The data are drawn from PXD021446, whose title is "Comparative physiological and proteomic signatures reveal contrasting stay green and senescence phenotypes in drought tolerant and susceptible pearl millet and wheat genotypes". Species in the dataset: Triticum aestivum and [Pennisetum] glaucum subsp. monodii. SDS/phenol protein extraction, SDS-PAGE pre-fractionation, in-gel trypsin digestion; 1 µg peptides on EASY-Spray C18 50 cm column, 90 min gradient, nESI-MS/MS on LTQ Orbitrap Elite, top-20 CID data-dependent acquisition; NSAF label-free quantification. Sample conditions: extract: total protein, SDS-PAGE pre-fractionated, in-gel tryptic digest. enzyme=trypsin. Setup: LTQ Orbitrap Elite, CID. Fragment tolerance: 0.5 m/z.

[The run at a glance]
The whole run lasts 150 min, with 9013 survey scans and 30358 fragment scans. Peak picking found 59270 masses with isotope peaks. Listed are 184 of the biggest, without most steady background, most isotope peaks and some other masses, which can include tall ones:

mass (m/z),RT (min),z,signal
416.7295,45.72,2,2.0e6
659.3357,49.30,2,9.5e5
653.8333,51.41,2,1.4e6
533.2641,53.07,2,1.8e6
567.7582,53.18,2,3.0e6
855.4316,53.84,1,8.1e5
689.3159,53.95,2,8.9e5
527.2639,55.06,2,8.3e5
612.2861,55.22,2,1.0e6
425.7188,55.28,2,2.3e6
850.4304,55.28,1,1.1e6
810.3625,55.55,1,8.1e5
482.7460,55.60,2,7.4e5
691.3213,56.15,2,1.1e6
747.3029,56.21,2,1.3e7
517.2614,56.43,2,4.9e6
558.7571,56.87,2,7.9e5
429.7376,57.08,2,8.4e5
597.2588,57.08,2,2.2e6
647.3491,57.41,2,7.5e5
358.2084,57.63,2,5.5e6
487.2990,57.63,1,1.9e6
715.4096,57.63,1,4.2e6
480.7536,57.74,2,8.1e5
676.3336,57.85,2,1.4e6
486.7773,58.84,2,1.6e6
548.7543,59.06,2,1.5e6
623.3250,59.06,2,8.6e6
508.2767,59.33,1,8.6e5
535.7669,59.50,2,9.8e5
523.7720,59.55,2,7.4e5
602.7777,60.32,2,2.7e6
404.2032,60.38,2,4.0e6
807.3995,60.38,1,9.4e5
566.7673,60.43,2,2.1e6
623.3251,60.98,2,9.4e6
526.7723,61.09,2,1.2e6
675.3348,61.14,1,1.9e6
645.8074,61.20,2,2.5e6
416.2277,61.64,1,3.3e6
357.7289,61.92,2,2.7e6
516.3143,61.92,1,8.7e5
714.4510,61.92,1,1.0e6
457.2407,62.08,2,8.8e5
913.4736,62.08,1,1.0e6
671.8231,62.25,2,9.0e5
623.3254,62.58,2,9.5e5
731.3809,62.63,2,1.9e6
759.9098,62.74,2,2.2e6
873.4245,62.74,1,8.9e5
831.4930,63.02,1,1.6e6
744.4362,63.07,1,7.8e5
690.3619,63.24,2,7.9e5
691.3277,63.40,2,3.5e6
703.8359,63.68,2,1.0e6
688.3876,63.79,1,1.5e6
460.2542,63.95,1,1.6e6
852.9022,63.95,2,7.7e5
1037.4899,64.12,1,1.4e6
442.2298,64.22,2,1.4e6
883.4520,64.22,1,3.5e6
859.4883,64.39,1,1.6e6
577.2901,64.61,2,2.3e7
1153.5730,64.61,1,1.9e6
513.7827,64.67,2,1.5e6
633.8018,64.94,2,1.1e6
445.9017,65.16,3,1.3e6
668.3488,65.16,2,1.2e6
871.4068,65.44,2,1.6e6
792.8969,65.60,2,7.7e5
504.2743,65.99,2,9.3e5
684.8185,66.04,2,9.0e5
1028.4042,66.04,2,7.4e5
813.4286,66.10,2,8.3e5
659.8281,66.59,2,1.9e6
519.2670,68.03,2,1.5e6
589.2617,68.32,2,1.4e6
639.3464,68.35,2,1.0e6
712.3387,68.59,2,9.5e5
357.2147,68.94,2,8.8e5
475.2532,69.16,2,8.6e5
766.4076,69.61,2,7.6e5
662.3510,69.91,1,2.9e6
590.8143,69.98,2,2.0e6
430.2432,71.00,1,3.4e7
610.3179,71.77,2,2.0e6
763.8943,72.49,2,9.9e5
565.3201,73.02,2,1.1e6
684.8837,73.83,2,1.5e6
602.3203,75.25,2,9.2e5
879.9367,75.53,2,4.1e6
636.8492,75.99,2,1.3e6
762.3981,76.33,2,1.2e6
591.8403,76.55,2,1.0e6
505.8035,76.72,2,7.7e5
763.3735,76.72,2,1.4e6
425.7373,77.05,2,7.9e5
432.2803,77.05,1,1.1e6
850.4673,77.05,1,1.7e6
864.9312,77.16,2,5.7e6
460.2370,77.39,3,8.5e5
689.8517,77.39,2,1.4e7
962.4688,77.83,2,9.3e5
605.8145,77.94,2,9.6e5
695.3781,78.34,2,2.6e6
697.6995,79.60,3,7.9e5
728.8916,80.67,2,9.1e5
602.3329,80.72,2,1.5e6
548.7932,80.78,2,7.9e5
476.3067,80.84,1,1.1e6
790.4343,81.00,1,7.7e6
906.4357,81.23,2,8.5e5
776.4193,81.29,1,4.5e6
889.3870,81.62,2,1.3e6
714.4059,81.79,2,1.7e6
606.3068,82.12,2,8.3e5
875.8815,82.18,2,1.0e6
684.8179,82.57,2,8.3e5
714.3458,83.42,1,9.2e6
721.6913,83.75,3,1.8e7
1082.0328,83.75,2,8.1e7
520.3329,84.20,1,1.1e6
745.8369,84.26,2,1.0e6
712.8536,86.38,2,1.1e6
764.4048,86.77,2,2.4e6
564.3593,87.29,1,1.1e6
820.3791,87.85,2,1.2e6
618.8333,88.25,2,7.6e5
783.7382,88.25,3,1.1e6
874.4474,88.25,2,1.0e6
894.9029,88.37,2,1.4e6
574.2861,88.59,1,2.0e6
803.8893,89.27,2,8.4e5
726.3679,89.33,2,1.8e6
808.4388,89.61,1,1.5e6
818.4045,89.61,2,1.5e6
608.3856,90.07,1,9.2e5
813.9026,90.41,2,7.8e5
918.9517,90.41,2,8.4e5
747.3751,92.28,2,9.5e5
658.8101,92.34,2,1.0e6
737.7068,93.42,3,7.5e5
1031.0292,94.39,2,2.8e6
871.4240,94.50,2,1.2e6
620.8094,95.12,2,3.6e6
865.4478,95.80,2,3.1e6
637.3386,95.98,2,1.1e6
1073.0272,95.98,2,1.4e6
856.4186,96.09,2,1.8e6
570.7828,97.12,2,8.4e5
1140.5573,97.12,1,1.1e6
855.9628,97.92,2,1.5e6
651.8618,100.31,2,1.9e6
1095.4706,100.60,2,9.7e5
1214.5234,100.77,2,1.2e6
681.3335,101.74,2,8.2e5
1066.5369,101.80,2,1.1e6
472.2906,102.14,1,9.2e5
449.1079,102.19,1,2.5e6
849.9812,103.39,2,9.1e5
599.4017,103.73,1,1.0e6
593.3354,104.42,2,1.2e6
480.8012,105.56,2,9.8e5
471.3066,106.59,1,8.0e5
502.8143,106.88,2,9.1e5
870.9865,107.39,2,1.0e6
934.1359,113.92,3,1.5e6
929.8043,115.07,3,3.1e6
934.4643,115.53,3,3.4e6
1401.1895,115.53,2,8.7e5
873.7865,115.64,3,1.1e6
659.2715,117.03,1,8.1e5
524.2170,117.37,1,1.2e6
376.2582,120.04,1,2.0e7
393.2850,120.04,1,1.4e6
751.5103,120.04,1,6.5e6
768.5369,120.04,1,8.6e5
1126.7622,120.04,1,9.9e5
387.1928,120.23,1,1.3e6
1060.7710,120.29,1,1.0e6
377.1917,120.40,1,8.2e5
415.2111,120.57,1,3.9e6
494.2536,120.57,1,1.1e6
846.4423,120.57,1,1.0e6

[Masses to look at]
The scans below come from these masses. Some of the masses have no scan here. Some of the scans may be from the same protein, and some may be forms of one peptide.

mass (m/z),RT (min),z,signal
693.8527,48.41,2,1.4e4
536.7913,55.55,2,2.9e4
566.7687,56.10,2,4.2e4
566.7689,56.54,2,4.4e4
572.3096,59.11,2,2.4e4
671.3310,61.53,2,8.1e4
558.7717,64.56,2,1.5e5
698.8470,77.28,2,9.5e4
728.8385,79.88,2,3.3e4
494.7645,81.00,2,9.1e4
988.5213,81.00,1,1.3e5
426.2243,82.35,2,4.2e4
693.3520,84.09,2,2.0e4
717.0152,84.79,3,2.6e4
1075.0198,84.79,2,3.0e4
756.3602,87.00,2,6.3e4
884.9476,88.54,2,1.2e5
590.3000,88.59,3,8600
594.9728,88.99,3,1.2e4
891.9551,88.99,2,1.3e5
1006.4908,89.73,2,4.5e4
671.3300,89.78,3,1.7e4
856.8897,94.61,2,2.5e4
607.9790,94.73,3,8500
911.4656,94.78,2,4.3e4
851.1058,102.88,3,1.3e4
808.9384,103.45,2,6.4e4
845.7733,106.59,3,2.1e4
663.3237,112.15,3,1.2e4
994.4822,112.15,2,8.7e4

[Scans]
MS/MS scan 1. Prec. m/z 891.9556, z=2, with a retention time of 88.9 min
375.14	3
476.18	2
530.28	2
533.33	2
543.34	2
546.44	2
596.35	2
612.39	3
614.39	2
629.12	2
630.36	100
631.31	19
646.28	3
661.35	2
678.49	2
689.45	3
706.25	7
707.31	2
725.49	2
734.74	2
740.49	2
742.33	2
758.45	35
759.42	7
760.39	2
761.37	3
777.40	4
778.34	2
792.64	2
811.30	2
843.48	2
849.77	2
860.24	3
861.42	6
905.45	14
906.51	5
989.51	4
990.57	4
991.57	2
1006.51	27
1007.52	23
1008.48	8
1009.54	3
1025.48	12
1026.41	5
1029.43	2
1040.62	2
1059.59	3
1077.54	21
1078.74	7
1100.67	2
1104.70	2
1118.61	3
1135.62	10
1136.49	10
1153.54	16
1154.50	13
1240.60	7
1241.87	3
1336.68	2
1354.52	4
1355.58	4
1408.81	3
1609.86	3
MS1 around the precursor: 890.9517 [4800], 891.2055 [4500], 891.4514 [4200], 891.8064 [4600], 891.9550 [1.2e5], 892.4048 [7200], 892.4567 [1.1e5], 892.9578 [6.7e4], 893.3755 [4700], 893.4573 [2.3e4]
Plausible peptides:
- DISLNYATFQPGTTVR: 99%
From: Beta-1,3-glucanase (LOC123063423, Q4JH28, Triticum aestivum)
Assignments: 630.36 = y6+ | 758.45 = y7+ | 1006.51 = y9+ | 1077.54 = y10+ | 631.31 = y6+ M+1 | 1153.54 = b10+ | 905.45 = y8+ | 1154.50 = b10+ M+1 | 1025.48 = b9+ | 1136.49 = b10-NH3+ | 1135.62 = b10-H2O+ | 1078.74 = y10+ M+1 | 706.25 = b6+ | 1240.60 = y11+ | 861.42 = b8-NH3+ | 1026.41 = b9+ M+1 | 906.51 = y8+ M+1 | 1354.52 = y12+ | 1355.58 = y12+ M+1 | 777.40 = b7+ | 989.51 = y9-NH3+ | 1059.59 = y10-H2O+ | 375.14 = y3+ | 778.34 = b7+ M+1 | 707.31 = b6+ M+1 | 1336.68 = y12-H2O+ | 533.33 = y5+

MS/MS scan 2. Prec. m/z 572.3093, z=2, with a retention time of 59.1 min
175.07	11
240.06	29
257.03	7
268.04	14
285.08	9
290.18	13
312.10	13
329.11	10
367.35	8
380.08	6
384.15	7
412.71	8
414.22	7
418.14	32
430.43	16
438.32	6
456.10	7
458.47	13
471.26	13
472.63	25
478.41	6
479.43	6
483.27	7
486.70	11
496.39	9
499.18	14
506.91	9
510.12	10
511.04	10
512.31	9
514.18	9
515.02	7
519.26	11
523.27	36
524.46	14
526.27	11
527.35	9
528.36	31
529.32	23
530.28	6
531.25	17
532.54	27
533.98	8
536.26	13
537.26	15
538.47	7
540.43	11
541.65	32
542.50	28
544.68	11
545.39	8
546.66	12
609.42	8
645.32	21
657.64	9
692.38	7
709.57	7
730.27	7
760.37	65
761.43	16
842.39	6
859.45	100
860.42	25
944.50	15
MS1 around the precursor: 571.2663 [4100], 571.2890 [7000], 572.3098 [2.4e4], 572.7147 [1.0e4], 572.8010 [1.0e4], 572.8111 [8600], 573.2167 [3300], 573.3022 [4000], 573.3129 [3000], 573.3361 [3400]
Plausible peptides:
- K[+43.0058]IVDNIQDR: 85%
- [+43.0058]-KIVDNIQDR: 5%
The doubt is over which residue is modified.
From: ATP-dependent 6-phosphofructokinase (PFK, A0A3B6GV83, Triticum aestivum)
Assignments, taking the likeliest candidate: 859.45 = y7+ | 760.37 = y6+ | 418.14 = y3+ | 860.42 = y7+ M+1 | 645.32 = y5+ | 531.25 = y4+ | 430.43 = y7++ | 761.43 = y6+ M+1 | 499.18 = b4+ | 290.18 = y2+ | 471.26 = a4+ | 175.07 = y1+ | 285.08 = b2+ | 384.15 = b3+ | 842.39 = y7-NH3+

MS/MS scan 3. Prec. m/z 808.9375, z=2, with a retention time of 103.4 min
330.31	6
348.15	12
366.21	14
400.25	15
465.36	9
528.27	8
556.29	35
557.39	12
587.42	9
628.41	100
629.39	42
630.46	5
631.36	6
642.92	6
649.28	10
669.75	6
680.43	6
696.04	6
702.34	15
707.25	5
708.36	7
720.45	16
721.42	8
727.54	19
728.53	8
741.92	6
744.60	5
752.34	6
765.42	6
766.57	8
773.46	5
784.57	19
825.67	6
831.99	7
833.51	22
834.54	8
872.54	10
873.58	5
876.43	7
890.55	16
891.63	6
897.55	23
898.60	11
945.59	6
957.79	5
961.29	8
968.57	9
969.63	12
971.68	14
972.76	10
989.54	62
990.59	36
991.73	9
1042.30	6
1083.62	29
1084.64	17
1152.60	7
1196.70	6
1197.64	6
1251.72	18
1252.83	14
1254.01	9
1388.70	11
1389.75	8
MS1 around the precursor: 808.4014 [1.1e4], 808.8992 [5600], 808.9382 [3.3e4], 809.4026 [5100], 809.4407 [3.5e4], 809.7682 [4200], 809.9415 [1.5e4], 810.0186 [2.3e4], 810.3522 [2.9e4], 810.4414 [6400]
Plausible peptides:
- SGIYLDALGVYVHPL: 99%
From: Dirigent protein (LOC606359, Q564C9, Triticum aestivum)
Assignments: 628.41 = y5+ | 989.54 = b10+ | 629.39 = y5+ M+1 | 990.59 = b10+ M+1 | 1083.62 = y10+ | 897.55 = y8+ | 833.51 = b8+ | 784.57 = y7+ | 727.54 = y6+ | 1251.72 = b12+ | 1084.64 = y10+ M+1 | 720.45 = b7+ | 890.55 = b9+ | 702.34 = b7-H2O+ | 366.21 = y3+ | 1252.83 = b12+ M+1 | 898.60 = y8+ M+1 | 1388.70 = b13+ | 872.54 = b9-H2O+ | 649.28 = b6+ | 465.36 = y4+ | 968.57 = y9+ | 834.54 = b8+ M+1 | 728.53 = y6+ M+1 | 1389.75 = b13+ M+1 | 721.42 = b7+ M+1 | 766.57 = y7-H2O+ | 1152.60 = b11+ | 765.42 = y14++ | 680.43 = y12++ | 1196.70 = y11+ | 1197.64 = y11+ M+1 | 631.36 = b6-H2O+ | 891.63 = b9+ M+1 | 873.58 = b9-H2O+ M+1

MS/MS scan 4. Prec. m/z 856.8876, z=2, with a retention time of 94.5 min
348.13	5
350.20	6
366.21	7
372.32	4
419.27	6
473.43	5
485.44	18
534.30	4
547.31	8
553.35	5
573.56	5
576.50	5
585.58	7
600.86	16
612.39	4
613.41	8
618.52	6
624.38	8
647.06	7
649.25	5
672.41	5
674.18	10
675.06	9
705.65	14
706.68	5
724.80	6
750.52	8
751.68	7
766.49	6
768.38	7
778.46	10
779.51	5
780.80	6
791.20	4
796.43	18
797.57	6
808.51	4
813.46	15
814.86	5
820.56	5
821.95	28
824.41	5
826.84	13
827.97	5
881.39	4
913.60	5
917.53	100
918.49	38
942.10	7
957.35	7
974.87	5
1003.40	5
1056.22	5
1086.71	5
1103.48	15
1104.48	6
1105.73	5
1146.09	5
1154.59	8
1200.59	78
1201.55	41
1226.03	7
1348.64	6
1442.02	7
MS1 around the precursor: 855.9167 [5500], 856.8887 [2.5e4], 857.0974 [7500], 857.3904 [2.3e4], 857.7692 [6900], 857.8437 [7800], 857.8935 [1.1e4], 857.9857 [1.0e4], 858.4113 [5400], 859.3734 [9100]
Plausible peptides:
- YSDFPWPDSAGAFPR: 99%
From: Flavin-containing monooxygenase (LOC123107644, A0A3B6KNA5, Triticum aestivum)
Assignments: 917.53 = y9+ | 1200.59 = y11+ | 1201.55 = y11+ M+1 | 918.49 = y9+ M+1 | 796.43 = b6+ | 485.44 = a4+ | 600.86 = y11++ | 1103.48 = y10+ | 705.65 = y7+ | 674.18 = y12++ | 778.46 = b6-H2O+ | 547.31 = y5+ | 366.21 = b3+ | 768.38 = a6+ | 797.57 = b6+ M+1 | 1104.48 = y10+ M+1 | 618.52 = y6+ | 419.27 = y3+ | 820.56 = y8+ | 348.13 = b3-H2O+ | 706.68 = y7+ M+1 | 473.43 = y4-NH3+ | 779.51 = b6-H2O+ M+1

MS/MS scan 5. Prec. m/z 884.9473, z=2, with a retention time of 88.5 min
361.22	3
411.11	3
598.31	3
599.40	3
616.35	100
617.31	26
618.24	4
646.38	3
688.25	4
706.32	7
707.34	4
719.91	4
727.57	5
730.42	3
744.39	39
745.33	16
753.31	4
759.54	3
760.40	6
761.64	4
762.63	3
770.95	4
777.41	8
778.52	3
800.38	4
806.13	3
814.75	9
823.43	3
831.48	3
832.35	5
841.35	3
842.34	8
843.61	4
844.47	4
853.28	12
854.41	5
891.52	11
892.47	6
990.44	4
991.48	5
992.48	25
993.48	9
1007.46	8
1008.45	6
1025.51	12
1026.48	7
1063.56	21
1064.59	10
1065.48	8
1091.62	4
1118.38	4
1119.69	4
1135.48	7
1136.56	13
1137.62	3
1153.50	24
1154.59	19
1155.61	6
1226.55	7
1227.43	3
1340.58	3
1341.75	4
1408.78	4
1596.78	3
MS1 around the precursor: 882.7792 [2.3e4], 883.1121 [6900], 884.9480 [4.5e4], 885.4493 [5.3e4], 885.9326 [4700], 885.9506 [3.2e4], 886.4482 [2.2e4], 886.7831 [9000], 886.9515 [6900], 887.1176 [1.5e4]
Plausible peptides:
- DISLNYATFQPGTSVR: 99%
From: a variant or close relative of Beta-1,3-glucanase (LOC123063423, Q4JH28, Triticum aestivum)
Assignments: 616.35 = y6+ | 744.39 = y7+ | 617.31 = y6+ M+1 | 992.48 = y9+ | 1153.50 = b10+ | 1063.56 = y10+ | 1154.59 = b10+ M+1 | 745.33 = y7+ M+1 | 1136.56 = b10-NH3+ | 1025.51 = b9+ | 891.52 = y8+ | 1064.59 = y10+ M+1 | 993.48 = y9+ M+1 | 1007.46 = b9-H2O+ | 777.41 = b7+ | 706.32 = b6+ | 1026.48 = b9+ M+1 | 1226.55 = y11+ | 1135.48 = b10-H2O+ | 892.47 = y8+ M+1 | 760.40 = b7-NH3+ | 770.95 = y14++ | 688.25 = b6-H2O+ | 1408.78 = b13+ | 707.34 = b6+ M+1 | 1227.43 = y11+ M+1 | 1340.58 = y12+ | 599.40 = y6-NH3+ | 1137.62 = b10-NH3+ M+1 | 778.52 = b7+ M+1 | 598.31 = y6-H2O+ | 361.22 = y3+

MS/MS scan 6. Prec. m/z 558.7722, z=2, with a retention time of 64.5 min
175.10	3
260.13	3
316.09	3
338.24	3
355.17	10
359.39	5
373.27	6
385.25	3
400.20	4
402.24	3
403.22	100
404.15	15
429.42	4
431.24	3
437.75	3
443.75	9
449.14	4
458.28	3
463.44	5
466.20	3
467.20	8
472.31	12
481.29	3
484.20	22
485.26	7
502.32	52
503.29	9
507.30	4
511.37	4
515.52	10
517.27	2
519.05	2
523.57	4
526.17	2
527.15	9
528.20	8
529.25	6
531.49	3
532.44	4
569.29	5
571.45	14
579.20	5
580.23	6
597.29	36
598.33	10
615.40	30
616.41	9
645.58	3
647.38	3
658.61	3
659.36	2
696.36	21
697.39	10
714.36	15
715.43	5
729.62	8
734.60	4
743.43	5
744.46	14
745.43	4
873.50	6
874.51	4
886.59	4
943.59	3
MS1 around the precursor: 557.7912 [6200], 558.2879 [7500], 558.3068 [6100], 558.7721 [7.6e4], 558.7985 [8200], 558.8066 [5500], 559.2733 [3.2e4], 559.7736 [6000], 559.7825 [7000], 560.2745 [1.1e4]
Plausible peptides:
- ENEEIVPMR: 99%
From: Uncharacterized protein (LOC123190669, A0A3B6B7I8, Triticum aestivum)
Assignments: 403.22 = y3+ | 502.32 = y4+ | 597.29 = b5-H2O+ | 615.40 = y5+ | 484.20 = b4-H2O+ | 696.36 = b6-H2O+ | 714.36 = b6+ | 404.15 = y3+ M+1 | 744.46 = y6+ | 355.17 = b3-H2O+ | 598.33 = b5-H2O+ M+1 | 503.29 = y4+ M+1 | 616.41 = y5+ M+1 | 873.50 = y7+ | 373.27 = b3+ | 715.43 = b6+ M+1 | 745.43 = y6+ M+1 | 874.51 = y7+ M+1 | 175.10 = y1+ | 385.25 = y3-H2O+

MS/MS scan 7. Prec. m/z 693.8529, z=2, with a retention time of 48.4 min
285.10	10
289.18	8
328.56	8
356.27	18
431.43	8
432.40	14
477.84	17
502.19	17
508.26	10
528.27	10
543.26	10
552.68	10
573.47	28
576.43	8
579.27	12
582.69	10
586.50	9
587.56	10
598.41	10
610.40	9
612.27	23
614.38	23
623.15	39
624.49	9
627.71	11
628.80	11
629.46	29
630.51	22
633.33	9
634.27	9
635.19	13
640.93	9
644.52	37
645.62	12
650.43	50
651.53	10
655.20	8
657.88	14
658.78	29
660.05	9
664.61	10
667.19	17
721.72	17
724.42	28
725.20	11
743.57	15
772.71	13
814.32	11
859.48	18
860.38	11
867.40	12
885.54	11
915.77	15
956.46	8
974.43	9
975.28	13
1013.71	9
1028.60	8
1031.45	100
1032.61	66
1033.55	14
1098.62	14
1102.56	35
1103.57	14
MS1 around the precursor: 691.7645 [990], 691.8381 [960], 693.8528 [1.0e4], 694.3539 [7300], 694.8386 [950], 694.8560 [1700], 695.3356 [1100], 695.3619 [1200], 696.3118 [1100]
Plausible peptides:
- AAAAAGDSQAAAAAAAK: 99%
From: Uncharacterized protein (LOC123190669, A0A3B6B7I8, Triticum aestivum)
Assignments: 1031.45 = y12+ | 1032.61 = y12+ M+1 | 623.15 = y15++ | 644.52 = y8+ | 1102.56 = y13+ | 573.47 = y7+ | 859.48 = y10+ | 356.27 = b5+ | 502.19 = y6+ | 743.57 = b9+ | 1103.57 = y13+ M+1 | 1098.62 = b14+ | 645.62 = y8+ M+1 | 867.40 = b11-H2O+ | 814.32 = b10+ | 885.54 = b11+ | 860.38 = y10+ M+1 | 587.56 = y14++ | 285.10 = b4+ | 528.27 = b7+ | 974.43 = y11+ | 431.43 = y5+ | 956.46 = b12+ | 289.18 = y3+

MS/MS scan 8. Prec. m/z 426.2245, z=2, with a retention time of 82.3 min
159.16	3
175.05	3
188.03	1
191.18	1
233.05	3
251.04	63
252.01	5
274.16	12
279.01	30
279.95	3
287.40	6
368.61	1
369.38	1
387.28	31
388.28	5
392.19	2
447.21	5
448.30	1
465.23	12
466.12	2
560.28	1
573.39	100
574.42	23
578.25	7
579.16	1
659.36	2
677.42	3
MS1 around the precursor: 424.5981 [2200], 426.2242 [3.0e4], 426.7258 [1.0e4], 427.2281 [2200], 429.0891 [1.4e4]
Plausible peptides:
- MFEGLVR: 90%
From: Aromatic-L-amino-acid decarboxylase (CFC21_111906, A0A9R1NFI9, Triticum aestivum)
Assignments: 573.39 = y5+ | 251.04 = a2+ | 387.28 = y3+ | 279.01 = b2+ | 574.42 = y5+ M+1 | 274.16 = y2+ | 465.23 = b4+ | 578.25 = b5+ | 287.40 = y5++ | 388.28 = y3+ M+1 | 447.21 = b4-H2O+ | 175.05 = y1+ | 677.42 = b6+ | 659.36 = b6-H2O+ | 466.12 = b4+ M+1 | 560.28 = b5-H2O+ | 579.16 = b5+ M+1 | 448.30 = b4-H2O+ M+1

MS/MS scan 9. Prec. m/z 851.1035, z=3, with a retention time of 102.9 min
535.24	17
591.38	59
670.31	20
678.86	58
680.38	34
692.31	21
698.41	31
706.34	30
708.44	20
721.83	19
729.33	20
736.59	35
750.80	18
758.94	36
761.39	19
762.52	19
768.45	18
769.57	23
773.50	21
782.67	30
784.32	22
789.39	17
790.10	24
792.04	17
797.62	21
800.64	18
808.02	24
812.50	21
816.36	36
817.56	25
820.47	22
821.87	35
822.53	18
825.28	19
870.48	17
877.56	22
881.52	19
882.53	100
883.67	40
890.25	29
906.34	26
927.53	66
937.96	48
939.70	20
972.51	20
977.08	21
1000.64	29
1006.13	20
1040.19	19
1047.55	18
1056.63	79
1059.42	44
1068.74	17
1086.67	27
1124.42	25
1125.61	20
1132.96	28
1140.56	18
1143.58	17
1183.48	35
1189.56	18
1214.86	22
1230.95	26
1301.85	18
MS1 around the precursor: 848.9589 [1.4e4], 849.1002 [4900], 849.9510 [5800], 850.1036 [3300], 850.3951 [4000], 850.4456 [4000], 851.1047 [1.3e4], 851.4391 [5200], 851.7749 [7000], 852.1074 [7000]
Plausible peptides: no peptide assigned

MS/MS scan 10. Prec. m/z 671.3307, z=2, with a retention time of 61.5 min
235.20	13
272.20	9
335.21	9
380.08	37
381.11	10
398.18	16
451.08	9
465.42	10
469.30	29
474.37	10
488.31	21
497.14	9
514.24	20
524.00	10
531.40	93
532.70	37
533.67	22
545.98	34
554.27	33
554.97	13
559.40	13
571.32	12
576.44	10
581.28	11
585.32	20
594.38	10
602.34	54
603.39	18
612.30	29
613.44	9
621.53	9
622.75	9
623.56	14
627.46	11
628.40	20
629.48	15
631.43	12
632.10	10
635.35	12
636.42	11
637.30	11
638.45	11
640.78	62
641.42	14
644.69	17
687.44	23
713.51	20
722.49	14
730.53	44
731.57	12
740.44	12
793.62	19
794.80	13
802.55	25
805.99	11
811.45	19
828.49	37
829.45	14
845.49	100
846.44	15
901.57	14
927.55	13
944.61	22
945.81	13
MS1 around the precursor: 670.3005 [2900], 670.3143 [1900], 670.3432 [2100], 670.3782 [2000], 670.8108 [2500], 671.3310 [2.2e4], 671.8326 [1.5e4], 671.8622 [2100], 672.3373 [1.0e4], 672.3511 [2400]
Plausible peptides:
- FSYVDQAGQK[+43.0058]R: 90%
From: Dirigent protein (LOC606359, Q564C9, Triticum aestivum)
Assignments: 845.49 = y7+ | 531.40 = y4+ | 602.34 = y5+ | 730.53 = y6+ | 828.49 = y7-NH3+ | 554.27 = y9++ | 612.30 = b5+ | 469.30 = a4+ | 944.61 = y8+ | 811.45 = b7+ | 603.39 = y5+ M+1 | 398.18 = b3+ | 846.44 = y7+ M+1 | 829.45 = y7-NH3+ M+1 | 722.49 = b6-H2O+ | 945.81 = y8+ M+1 | 927.55 = y8-NH3+ | 235.20 = b2+ | 731.57 = y6+ M+1 | 740.44 = b6+ | 594.38 = b5-H2O+ | 474.37 = y3+ | 613.44 = b5+ M+1

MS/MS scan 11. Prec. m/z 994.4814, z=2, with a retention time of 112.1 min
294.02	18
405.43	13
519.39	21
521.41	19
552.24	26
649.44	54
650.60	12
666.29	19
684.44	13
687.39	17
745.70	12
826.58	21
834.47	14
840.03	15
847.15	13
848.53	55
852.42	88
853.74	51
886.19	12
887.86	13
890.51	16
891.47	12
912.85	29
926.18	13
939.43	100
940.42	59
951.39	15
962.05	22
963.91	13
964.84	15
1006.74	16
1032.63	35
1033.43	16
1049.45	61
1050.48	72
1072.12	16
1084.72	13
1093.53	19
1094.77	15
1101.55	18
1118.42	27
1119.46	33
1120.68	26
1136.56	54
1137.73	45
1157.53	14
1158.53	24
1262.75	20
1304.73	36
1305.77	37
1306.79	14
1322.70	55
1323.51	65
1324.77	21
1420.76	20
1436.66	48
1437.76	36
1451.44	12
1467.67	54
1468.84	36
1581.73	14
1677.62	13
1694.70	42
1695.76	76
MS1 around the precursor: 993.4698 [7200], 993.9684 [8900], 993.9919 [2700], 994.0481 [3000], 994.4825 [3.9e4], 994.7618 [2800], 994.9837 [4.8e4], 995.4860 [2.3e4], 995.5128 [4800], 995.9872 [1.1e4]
Plausible peptides:
- SFGLFNPDK[+43.0058]SPAYNIQF: 90%
From: Beta-1,3-glucanase (LOC123063423, Q4JH28, Triticum aestivum)
Assignments: 939.43 = y8+ | 852.42 = y7+ | 1049.45 = b9+ | 940.42 = y8+ M+1 | 1322.70 = y11+ | 1136.56 = b10+ | 1467.67 = b13+ | 1436.66 = y12+ | 1137.73 = b10+ M+1 | 1694.70 = b15+ | 1305.77 = b12+ M+1 | 1437.76 = y12+ M+1 | 1304.73 = b12+ | 1468.84 = b13+ M+1 | 1119.46 = b10-NH3+ | 1118.42 = b10-H2O+ | 552.24 = b5+ | 1093.53 = y9-NH3+ | 666.29 = b6+ | 521.41 = y4+ | 294.02 = y2+ | 840.03 = y14-H2O++ | 834.47 = y7-H2O+ | 1581.73 = b14+ | 684.44 = y5+

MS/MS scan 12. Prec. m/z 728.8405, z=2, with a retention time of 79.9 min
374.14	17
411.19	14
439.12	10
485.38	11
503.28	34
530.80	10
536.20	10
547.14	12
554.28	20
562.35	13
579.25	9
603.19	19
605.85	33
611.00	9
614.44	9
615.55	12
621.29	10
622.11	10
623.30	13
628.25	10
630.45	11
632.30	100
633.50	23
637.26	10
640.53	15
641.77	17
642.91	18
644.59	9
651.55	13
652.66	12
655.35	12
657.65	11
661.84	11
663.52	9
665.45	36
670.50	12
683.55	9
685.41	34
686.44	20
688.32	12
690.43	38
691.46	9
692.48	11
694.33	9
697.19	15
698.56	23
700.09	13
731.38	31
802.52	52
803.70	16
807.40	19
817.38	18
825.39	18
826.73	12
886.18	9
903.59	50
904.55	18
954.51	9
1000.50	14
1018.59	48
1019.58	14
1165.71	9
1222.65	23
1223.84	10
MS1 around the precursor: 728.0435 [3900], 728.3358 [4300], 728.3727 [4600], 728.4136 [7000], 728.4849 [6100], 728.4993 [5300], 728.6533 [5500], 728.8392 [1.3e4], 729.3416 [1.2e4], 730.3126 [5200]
Plausible peptides:
- SFGFDTAVEEAQR: 99%
From: ATP-dependent 6-phosphofructokinase (PFK, A0A3B6GV83, Triticum aestivum)
Assignments: 632.30 = y5+ | 802.52 = y7+ | 903.59 = y8+ | 1018.59 = y9+ | 685.41 = y12++ | 503.28 = y4+ | 731.38 = y6+ | 1222.65 = y11+ | 554.28 = b5+ | 807.40 = b8-H2O+ | 825.39 = b8+ | 904.55 = y8+ M+1 | 374.14 = y3+ | 803.70 = y7+ M+1 | 1000.50 = y9-H2O+ | 1019.58 = y9+ M+1 | 411.19 = a4+ | 655.35 = b6+ | 536.20 = b5-H2O+ | 637.26 = b6-H2O+ | 1223.84 = y11+ M+1 | 439.12 = b4+ | 1165.71 = y10+ | 954.51 = b9+

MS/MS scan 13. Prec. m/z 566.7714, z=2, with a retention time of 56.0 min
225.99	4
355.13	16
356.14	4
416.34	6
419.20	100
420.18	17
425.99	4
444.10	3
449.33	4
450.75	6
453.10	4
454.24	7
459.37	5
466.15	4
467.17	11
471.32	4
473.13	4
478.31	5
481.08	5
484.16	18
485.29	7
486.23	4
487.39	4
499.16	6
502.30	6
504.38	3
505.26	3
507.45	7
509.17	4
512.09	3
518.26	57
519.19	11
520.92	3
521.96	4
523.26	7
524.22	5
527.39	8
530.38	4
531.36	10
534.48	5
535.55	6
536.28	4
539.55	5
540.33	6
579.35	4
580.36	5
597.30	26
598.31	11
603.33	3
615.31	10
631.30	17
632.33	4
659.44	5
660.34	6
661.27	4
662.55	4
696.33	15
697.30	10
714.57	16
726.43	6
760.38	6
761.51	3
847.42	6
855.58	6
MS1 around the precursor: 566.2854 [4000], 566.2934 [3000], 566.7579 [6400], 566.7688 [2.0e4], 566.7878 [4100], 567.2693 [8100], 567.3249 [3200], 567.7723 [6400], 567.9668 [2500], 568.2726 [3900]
Relative to scan 6, the neutral mass is about 16.00 Da heavier. Shifted by that mass: that scan's y3+ to 419.20, y4+ to 518.26, y5+ to 631.30, y6+ to 760.38.
Plausible peptides:
- ENEEIVPM[+15.9949]R: 95%
From: Uncharacterized protein (LOC123190669, A0A3B6B7I8, Triticum aestivum)
Assignments: 419.20 = y3+ | 518.26 = y4+ | 597.30 = b5-H2O+ | 484.16 = b4-H2O+ | 420.18 = y3+ M+1 | 631.30 = y5+ | 355.13 = b3-H2O+ | 696.33 = b6-H2O+ | 598.31 = b5-H2O+ M+1 | 519.19 = y4+ M+1 | 615.31 = b5+ | 485.29 = b4-H2O+ M+1 | 760.38 = y6+ | 632.33 = y5+ M+1 | 225.99 = b2-H2O+ | 761.51 = y6+ M+1

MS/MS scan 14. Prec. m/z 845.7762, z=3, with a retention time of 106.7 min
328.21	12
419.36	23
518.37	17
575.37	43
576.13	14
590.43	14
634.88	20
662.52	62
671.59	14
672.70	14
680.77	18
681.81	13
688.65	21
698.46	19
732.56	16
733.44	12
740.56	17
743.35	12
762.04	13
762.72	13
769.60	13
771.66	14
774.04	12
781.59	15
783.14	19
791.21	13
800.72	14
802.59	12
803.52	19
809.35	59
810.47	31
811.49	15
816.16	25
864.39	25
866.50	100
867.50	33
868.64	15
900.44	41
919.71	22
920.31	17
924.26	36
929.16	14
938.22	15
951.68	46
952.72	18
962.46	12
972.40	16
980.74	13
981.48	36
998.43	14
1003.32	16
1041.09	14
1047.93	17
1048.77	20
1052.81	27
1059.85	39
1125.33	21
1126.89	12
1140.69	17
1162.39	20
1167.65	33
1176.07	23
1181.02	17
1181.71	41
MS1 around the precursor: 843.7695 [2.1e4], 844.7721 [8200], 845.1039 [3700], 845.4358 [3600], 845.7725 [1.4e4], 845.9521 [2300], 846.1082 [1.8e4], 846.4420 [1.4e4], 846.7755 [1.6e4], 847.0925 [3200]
Plausible peptides:
- LVDIGTVTAQQAK[+43.0058]DWGFSGVMLR: 70%
From: NAD(P)H dehydrogenase subunit H (TRAES_3BF053100120CFD_c1, A0A077RTD8, Triticum aestivum), if the peptide is right
Assignments: 866.50 = y8+ | 662.52 = y6+ | 809.35 = y7+ | 575.37 = y5+ | 981.48 = b18++ | 867.50 = y8+ M+1 | 1167.65 = y10+ | 810.47 = y7+ M+1 | 419.36 = y3+ | 919.71 = y16++ | 1162.39 = y21++ | 698.46 = b7+ | 518.37 = y4+ | 590.43 = b12-H2O++ | 769.60 = y13++ | 328.21 = b3+

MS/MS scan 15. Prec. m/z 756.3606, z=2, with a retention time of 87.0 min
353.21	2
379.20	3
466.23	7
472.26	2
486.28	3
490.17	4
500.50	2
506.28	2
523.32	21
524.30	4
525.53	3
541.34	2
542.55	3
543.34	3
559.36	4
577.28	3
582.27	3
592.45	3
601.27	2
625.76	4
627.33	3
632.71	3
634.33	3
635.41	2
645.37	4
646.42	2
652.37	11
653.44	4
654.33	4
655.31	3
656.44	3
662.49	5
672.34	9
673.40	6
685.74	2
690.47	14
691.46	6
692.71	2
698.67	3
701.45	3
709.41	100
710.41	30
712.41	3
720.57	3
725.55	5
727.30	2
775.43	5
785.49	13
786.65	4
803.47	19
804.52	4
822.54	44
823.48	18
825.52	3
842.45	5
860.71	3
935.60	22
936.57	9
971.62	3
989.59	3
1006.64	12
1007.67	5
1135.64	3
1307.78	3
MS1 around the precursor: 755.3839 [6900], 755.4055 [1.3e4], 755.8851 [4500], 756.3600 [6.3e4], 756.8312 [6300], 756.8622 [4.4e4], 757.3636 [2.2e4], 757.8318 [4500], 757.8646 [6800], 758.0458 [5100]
Plausible peptides:
- GFGDEALIGEGSFGR: 99%
From: non-specific serine/threonine protein kinase (A0A3B5XVA1, Triticum aestivum)
Assignments: 709.41 = y7+ | 822.54 = y8+ | 710.41 = y7+ M+1 | 935.60 = y9+ | 523.32 = y5+ | 803.47 = b8+ | 823.48 = y8+ M+1 | 690.47 = b7+ | 785.49 = b8-H2O+ | 1006.64 = y10+ | 652.37 = y6+ | 672.34 = b7-H2O+ | 936.57 = y9+ M+1 | 466.23 = y4+ | 775.43 = a8+ | 1007.67 = y10+ M+1 | 842.45 = b9-H2O+ | 524.30 = y5+ M+1 | 653.44 = y6+ M+1 | 786.65 = b8-H2O+ M+1 | 379.20 = y3+ | 1135.64 = y11+ | 577.28 = b6+ | 634.33 = y6-H2O+ | 1307.78 = y13+

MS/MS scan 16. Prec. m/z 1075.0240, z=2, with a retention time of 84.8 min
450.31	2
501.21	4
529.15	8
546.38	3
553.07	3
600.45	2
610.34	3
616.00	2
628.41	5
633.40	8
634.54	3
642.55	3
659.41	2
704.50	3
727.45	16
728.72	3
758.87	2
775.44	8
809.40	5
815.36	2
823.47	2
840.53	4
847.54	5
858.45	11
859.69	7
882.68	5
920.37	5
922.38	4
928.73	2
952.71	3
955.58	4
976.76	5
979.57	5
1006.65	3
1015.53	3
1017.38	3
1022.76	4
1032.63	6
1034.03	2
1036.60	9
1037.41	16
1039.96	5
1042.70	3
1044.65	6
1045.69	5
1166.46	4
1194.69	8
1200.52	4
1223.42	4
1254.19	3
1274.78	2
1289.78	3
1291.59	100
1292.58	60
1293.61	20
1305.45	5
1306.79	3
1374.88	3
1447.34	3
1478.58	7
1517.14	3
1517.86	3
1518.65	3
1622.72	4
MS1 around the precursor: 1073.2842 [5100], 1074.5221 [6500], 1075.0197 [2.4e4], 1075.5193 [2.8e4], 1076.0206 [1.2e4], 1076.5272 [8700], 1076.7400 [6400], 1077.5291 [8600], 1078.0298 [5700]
Plausible peptides:
- VVISESGWPSAGGFAASADNAR: 90%
From: Beta-1,3-glucanase (LOC123063423, Q4JH28, Triticum aestivum)
Assignments: 1291.59 = y14+ | 1292.58 = y14+ M+1 | 858.45 = b8+ | 1036.60 = y11+ | 1194.69 = y13+ | 633.40 = y6+ | 775.44 = y8+ | 979.57 = y10+ | 922.38 = y9+ | 955.58 = b9+ | 840.53 = b8-H2O+ | 1517.86 = y16-NH3+ | 704.50 = y7+ | 1042.70 = b10+ | 546.38 = y5+ | 1374.88 = b14+ | 634.54 = y6+ M+1

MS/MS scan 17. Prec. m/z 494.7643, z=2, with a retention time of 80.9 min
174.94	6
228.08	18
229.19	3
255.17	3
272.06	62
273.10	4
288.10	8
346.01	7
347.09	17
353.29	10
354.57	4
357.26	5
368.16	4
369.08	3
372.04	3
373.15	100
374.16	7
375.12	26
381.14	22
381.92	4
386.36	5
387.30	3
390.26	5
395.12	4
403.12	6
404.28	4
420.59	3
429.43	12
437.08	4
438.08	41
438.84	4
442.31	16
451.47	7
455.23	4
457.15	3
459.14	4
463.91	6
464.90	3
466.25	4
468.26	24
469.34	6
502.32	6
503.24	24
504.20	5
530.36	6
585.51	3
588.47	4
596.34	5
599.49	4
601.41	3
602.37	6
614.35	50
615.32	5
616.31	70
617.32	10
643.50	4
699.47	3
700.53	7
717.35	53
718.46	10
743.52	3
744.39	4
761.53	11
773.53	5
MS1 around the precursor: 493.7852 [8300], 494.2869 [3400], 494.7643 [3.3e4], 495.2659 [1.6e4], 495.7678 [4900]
Plausible peptides:
- [+42.0106]-ANFQITPR: 99%
From: Dirigent protein (LOC606359, Q564C9, Triticum aestivum)
Assignments: 373.15 = y3+ | 616.31 = b5+ | 272.06 = y2+ | 717.35 = b6+ | 614.35 = y5+ | 438.08 = y7++ | 375.12 = b3+ | 468.26 = y4-H2O+ | 503.24 = b4+ | 381.14 = y6++ | 228.08 = b2+ | 347.09 = a3+ | 429.43 = y7-H2O++ | 761.53 = y6+ | 718.46 = b6+ M+1 | 617.32 = b5+ M+1 | 374.16 = y3+ M+1 | 504.20 = b4+ M+1 | 615.32 = y5+ M+1 | 596.34 = y5-H2O+ | 744.39 = y6-NH3+ | 255.17 = y2-NH3+

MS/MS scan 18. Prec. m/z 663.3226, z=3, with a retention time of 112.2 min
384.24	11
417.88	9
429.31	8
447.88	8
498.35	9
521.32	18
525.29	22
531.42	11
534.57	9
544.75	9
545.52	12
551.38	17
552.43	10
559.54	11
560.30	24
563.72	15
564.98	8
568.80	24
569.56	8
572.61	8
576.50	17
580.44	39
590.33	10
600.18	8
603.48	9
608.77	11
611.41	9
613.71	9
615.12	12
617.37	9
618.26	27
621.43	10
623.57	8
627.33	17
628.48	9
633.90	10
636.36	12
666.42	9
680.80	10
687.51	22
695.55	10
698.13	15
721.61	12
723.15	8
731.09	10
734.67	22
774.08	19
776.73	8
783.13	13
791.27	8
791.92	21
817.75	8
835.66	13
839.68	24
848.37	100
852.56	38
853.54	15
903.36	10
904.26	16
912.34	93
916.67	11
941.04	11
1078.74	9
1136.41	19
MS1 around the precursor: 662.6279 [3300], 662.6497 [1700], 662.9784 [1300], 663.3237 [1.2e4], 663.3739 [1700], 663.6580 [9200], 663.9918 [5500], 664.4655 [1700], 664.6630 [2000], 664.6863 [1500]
Plausible peptides:
- SFGLFNPDK[+43.0058]SPAYNIQF: 75%
- [+43.0058]-SFGLFNPDKSPAYNIQF: 5%
The doubt is over which residue is modified.
From: Beta-1,3-glucanase (LOC123063423, Q4JH28, Triticum aestivum), if the peptide is right
Assignments, taking the likeliest candidate: 848.37 = b15++ | 912.34 = b16++ | 852.56 = y7+ | 568.80 = b10++ | 525.29 = b9++ | 734.67 = b13++ | 521.32 = y4+ | 853.54 = y7+ M+1 | 666.42 = b6+ or y5-H2O+ | 617.37 = b11++ | 791.27 = b14++

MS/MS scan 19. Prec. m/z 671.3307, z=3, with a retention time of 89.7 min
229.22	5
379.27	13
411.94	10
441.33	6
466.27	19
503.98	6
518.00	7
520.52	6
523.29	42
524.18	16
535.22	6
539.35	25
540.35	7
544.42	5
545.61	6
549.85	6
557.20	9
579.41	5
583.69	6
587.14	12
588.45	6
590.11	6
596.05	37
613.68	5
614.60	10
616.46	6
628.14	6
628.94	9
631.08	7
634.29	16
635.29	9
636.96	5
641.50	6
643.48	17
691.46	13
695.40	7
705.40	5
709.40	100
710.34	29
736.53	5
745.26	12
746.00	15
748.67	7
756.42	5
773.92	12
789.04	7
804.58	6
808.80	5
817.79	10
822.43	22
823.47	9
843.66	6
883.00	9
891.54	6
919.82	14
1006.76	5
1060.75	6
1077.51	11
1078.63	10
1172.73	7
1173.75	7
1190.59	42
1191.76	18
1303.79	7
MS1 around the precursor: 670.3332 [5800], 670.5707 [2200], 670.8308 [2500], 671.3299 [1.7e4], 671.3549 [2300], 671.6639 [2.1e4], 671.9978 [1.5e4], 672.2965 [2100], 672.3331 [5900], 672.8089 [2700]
Against scan 15, the neutral mass is about 500.26 Da heavier. Recurring here: scan 15's y3+, y4+, y5+, y7+ and y8+. Moved by the same mass: that scan's b6+ to 1077.51 (b10+ here), b7+ to 1190.59 (b11+ here), b8+ to 1303.79 (b12+ here).
Plausible peptides:
- EVTK[+43.0058]GFGDEALIGEGSFGR: 70%
- [+43.0058]-EVTKGFGDEALIGEGSFGR: 15%
The doubt is over which residue is modified.
From: non-specific serine/threonine protein kinase (A0A3B5XVA1, Triticum aestivum)
Assignments, taking the likeliest candidate: 709.40 = y7+ | 523.29 = y5+ | 1190.59 = b11+ | 596.05 = b11++ | 710.34 = y7+ M+1 | 539.35 = b10++ | 822.43 = y8+ | 466.27 = y4+ | 1191.76 = b11+ M+1 | 643.48 = b12-H2O++ | 634.29 = y6-H2O+ | 524.18 = y5+ M+1 | 919.82 = b18++ | 379.27 = y3+ | 773.92 = b15++ | 745.26 = b14++ or b7-NH3+ | 1077.51 = b10+ | 817.79 = b16++ | 411.94 = y8++ | 1078.63 = b10+ M+1 | 823.47 = y8+ M+1 | 1303.79 = b12+ | 756.42 = y15++ | 705.40 = b6+ | 229.22 = b2+

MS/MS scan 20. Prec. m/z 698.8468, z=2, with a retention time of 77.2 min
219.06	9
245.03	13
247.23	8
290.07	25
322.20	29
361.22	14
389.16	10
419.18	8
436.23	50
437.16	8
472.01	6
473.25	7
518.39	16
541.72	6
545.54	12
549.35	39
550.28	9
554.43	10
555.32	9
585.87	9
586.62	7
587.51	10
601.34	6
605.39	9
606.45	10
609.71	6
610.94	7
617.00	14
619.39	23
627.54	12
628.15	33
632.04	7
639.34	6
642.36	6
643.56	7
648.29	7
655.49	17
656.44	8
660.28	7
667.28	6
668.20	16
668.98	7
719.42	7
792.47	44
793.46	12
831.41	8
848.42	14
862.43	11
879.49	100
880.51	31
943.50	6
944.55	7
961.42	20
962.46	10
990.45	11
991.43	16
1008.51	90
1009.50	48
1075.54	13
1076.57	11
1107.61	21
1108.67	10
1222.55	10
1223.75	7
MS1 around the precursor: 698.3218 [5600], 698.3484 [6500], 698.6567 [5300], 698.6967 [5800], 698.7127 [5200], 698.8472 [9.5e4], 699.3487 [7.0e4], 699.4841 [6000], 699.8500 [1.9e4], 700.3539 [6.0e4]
Plausible peptides:
- AAFVESNELNFR: 99%
From: Dirigent protein (LOC606359, Q564C9, Triticum aestivum)
Assignments: 879.49 = y7+ | 1008.51 = y8+ | 436.23 = y3+ | 1009.50 = y8+ M+1 | 792.47 = y6+ | 549.35 = y4+ | 628.15 = y10++ | 880.51 = y7+ M+1 | 322.20 = y2+ | 290.07 = b3+ | 1107.61 = y9+ | 961.42 = b9+ | 518.39 = b5+ | 848.42 = b8+ | 361.22 = a4+ | 1075.54 = b10+ | 793.46 = y6+ M+1 | 862.43 = y7-NH3+ | 1076.57 = b10+ M+1 | 990.45 = y8-H2O+ | 554.43 = y9++ | 1108.67 = y9+ M+1 | 962.46 = b9+ M+1 | 1222.55 = b11+ | 389.16 = b4+ | 605.39 = b6+ | 550.28 = y4+ M+1 | 419.18 = y3-NH3+ | 831.41 = b8-NH3+ | 437.16 = y3+ M+1 | 1223.75 = b11+ M+1 | 719.42 = b7+ | 944.55 = b9-NH3+ | 943.50 = b9-H2O+

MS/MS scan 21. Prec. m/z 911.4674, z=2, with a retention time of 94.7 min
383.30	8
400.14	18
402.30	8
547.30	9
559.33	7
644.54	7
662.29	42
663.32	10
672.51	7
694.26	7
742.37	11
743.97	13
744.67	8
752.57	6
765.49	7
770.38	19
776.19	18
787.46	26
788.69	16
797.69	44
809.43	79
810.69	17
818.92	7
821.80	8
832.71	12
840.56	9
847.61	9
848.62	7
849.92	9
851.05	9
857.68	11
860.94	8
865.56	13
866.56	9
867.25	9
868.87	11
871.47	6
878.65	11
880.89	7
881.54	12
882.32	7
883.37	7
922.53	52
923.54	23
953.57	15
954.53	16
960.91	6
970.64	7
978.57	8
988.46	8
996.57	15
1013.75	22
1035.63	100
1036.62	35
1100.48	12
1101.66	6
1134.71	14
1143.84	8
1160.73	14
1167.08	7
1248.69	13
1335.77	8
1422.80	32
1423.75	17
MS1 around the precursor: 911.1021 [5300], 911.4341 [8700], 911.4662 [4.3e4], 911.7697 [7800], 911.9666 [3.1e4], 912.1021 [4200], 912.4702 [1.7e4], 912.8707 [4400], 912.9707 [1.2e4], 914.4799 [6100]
Plausible peptides:
- DIK[+43.0058]SSNVLLFDDDVAK: 90%
From: non-specific serine/threonine protein kinase (A0A3B5XVA1, Triticum aestivum)
Assignments: 1035.63 = y9+ | 809.43 = y7+ | 922.53 = y8+ | 797.69 = y14++ | 662.29 = y6+ | 1036.62 = y9+ M+1 | 1422.80 = y13+ | 787.46 = b7+ | 923.54 = y8+ M+1 | 1013.75 = b9+ | 770.38 = b7-NH3+ | 400.14 = b3+ | 1423.75 = y13+ M+1 | 996.57 = b9-NH3+ | 1134.71 = y10+ | 1160.73 = b10+ | 1248.69 = y11+ | 663.32 = y6+ M+1 | 547.30 = y5+ | 383.30 = b3-NH3+ | 1335.77 = y12+

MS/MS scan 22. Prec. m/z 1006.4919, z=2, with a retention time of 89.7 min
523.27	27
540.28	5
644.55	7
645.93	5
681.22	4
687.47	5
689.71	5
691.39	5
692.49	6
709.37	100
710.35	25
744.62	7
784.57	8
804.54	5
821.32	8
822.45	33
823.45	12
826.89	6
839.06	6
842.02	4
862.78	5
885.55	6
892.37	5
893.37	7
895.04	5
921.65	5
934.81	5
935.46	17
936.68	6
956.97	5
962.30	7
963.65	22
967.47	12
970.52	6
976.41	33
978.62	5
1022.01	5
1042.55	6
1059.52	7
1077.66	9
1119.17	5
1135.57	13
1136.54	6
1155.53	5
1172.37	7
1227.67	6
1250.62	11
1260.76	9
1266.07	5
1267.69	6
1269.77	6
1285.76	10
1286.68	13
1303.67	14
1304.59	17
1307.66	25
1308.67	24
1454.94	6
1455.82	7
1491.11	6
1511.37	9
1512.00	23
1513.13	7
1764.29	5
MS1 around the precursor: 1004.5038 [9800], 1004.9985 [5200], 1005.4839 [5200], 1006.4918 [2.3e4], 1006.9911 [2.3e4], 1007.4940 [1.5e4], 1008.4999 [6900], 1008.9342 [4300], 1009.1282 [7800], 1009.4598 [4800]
Compared with scan 15, this peptide measures about 500.26 Da heavier. Recurring here: that scan's y5+, y7+, y8+, y9+, y11+ and y13+. Moved by the same mass: scan 15's b6+ to 1077.66 (b10+ here), b8+ to 1303.67 (b12+ here).
Plausible peptides:
- EVTK[+43.0058]GFGDEALIGEGSFGR: 90%
From: non-specific serine/threonine protein kinase (A0A3B5XVA1, Triticum aestivum)
Assignments: 709.37 = y7+ | 822.45 = y8+ | 523.27 = y5+ | 710.35 = y7+ M+1 | 1307.66 = y13+ | 1308.67 = y13+ M+1 | 935.46 = y9+ | 1303.67 = b12+ | 1286.68 = b12-NH3+ | 1135.57 = y11+ | 823.45 = y8+ M+1 | 1250.62 = y12+ | 1285.76 = b12-H2O+ | 1077.66 = b10+ | 1059.52 = b10-H2O+ | 1136.54 = y11+ M+1 | 691.39 = y7-H2O+ | 540.28 = b5-H2O+ | 892.37 = y17++ | 687.47 = b6-H2O+ | 842.02 = y16++

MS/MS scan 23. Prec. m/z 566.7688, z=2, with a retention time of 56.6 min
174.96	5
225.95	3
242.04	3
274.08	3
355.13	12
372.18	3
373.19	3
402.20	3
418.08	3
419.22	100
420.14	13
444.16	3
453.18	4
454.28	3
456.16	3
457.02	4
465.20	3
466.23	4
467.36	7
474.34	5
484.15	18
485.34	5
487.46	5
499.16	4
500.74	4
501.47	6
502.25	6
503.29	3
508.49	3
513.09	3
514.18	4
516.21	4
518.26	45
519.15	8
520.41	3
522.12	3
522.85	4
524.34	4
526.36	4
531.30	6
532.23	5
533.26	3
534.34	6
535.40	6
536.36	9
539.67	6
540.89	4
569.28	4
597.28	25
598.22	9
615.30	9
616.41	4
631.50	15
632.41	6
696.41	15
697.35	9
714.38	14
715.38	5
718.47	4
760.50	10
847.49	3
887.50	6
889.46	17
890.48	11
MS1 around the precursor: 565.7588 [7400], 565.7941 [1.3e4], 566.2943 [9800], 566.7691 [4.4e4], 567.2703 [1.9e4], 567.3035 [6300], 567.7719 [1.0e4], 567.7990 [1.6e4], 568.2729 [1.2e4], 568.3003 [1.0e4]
The same precursor as scan 13. Recurring here: scan 13's b5+, y3+, y4+, y5+ and y6+.
Plausible peptides:
- ENEEIVPM[+15.9949]R: 99%
From: Uncharacterized protein (LOC123190669, A0A3B6B7I8, Triticum aestivum)
Assignments: 419.22 = y3+ | 518.26 = y4+ | 597.28 = b5-H2O+ | 484.15 = b4-H2O+ | 889.46 = y7+ | 696.41 = b6-H2O+ | 631.50 = y5+ | 714.38 = b6+ | 420.14 = y3+ M+1 | 355.13 = b3-H2O+ | 890.48 = y7+ M+1 | 760.50 = y6+ | 598.22 = b5-H2O+ M+1 | 615.30 = b5+ | 519.15 = y4+ M+1 | 502.25 = b4+ | 632.41 = y5+ M+1 | 715.38 = b6+ M+1 | 616.41 = b5+ M+1 | 373.19 = b3+ | 402.20 = y3-NH3+

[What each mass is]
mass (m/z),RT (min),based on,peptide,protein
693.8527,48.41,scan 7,AAAAAGDSQAAAAAAAK,Uncharacterized protein (A0A3B6B7I8)
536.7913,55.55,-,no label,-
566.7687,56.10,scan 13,ENEEIVPM[+15.9949]R,Uncharacterized protein (A0A3B6B7I8)
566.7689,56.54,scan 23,ENEEIVPM[+15.9949]R,Uncharacterized protein (A0A3B6B7I8)
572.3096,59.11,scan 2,K[+43.0058]IVDNIQDR (site uncertain),PFK
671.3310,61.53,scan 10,FSYVDQAGQK[+43.0058]R,Dirigent protein (Q564C9)
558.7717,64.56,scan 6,ENEEIVPMR,Uncharacterized protein (A0A3B6B7I8)
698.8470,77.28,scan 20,AAFVESNELNFR,Dirigent protein (Q564C9)
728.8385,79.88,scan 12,SFGFDTAVEEAQR,PFK
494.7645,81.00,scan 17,[+42.0106]-ANFQITPR,Dirigent protein (Q564C9)
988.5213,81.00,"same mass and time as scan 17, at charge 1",[+42.0106]-ANFQITPR,Dirigent protein (Q564C9)
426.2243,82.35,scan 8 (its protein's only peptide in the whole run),MFEGLVR,Aromatic-L-amino-acid decarboxylase (A0A9R1NFI9) (rests on one peptide)
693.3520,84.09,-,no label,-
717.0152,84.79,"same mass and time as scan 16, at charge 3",VVISESGWPSAGGFAASADNAR,"Beta-1,3-glucanase (Q4JH28)"
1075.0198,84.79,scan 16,VVISESGWPSAGGFAASADNAR,"Beta-1,3-glucanase (Q4JH28)"
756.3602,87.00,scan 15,GFGDEALIGEGSFGR,non-specific serine/threonine protein kinase (A0A3B5XVA1)
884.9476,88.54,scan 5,DISLNYATFQPGTSVR,"a variant or close relative of Beta-1,3-glucanase (Q4JH28)"
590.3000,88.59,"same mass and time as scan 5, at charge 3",DISLNYATFQPGTSVR,"a variant or close relative of Beta-1,3-glucanase (Q4JH28)"
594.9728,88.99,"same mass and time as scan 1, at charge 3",DISLNYATFQPGTTVR,"Beta-1,3-glucanase (Q4JH28)"
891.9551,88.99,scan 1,DISLNYATFQPGTTVR,"Beta-1,3-glucanase (Q4JH28)"
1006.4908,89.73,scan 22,EVTK[+43.0058]GFGDEALIGEGSFGR,non-specific serine/threonine protein kinase (A0A3B5XVA1)
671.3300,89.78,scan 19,EVTK[+43.0058]GFGDEALIGEGSFGR (site uncertain),non-specific serine/threonine protein kinase (A0A3B5XVA1)
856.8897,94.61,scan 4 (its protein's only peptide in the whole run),YSDFPWPDSAGAFPR,Flavin-containing monooxygenase (A0A3B6KNA5) (rests on one peptide)
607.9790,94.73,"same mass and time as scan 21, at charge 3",DIK[+43.0058]SSNVLLFDDDVAK,non-specific serine/threonine protein kinase (A0A3B5XVA1)
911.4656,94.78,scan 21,DIK[+43.0058]SSNVLLFDDDVAK,non-specific serine/threonine protein kinase (A0A3B5XVA1)
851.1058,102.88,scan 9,no label,-
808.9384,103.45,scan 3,SGIYLDALGVYVHPL,Dirigent protein (Q564C9)
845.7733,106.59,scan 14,LVDIGTVTAQQAK[+43.0058]DWGFSGVMLR (uncertain),"NAD(P)H dehydrogenase subunit H (A0A077RTD8), if the peptide is right"
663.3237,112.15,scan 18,SFGLFNPDK[+43.0058]SPAYNIQF (uncertain),"Beta-1,3-glucanase (Q4JH28), if the peptide is right"
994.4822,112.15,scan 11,SFGLFNPDK[+43.0058]SPAYNIQF,"Beta-1,3-glucanase (Q4JH28)"

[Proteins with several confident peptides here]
- Scans 1, 5, 11 and 16: 4 peptides of Beta-1,3-glucanase (LOC123063423, Q4JH28, Triticum aestivum) or of its close relatives. Scan 18 may belong here too.
- Scans 2 and 12: 2 peptides of ATP-dependent 6-phosphofructokinase (PFK, A0A3B6GV83, Triticum aestivum). These scans cover residues 245-253 and 303-315 of its 776 residues.
- Scans 3, 10, 17 and 20: 4 peptides of Dirigent protein (LOC606359, Q564C9, Triticum aestivum). These scans cover residues 2-21, 199-209 and 290-304 of its 304 residues.
- Scans 6, 7, 13 and 23: 2 peptides of Uncharacterized protein (LOC123190669, A0A3B6B7I8, Triticum aestivum). These scans cover residues 10-26 and 143-151 of its 338 residues.
- Scans 15, 19, 21 and 22: 3 peptides of non-specific serine/threonine protein kinase (A0A3B5XVA1, Triticum aestivum). These scans cover residues 85-103 and 220-235 of its 384 residues.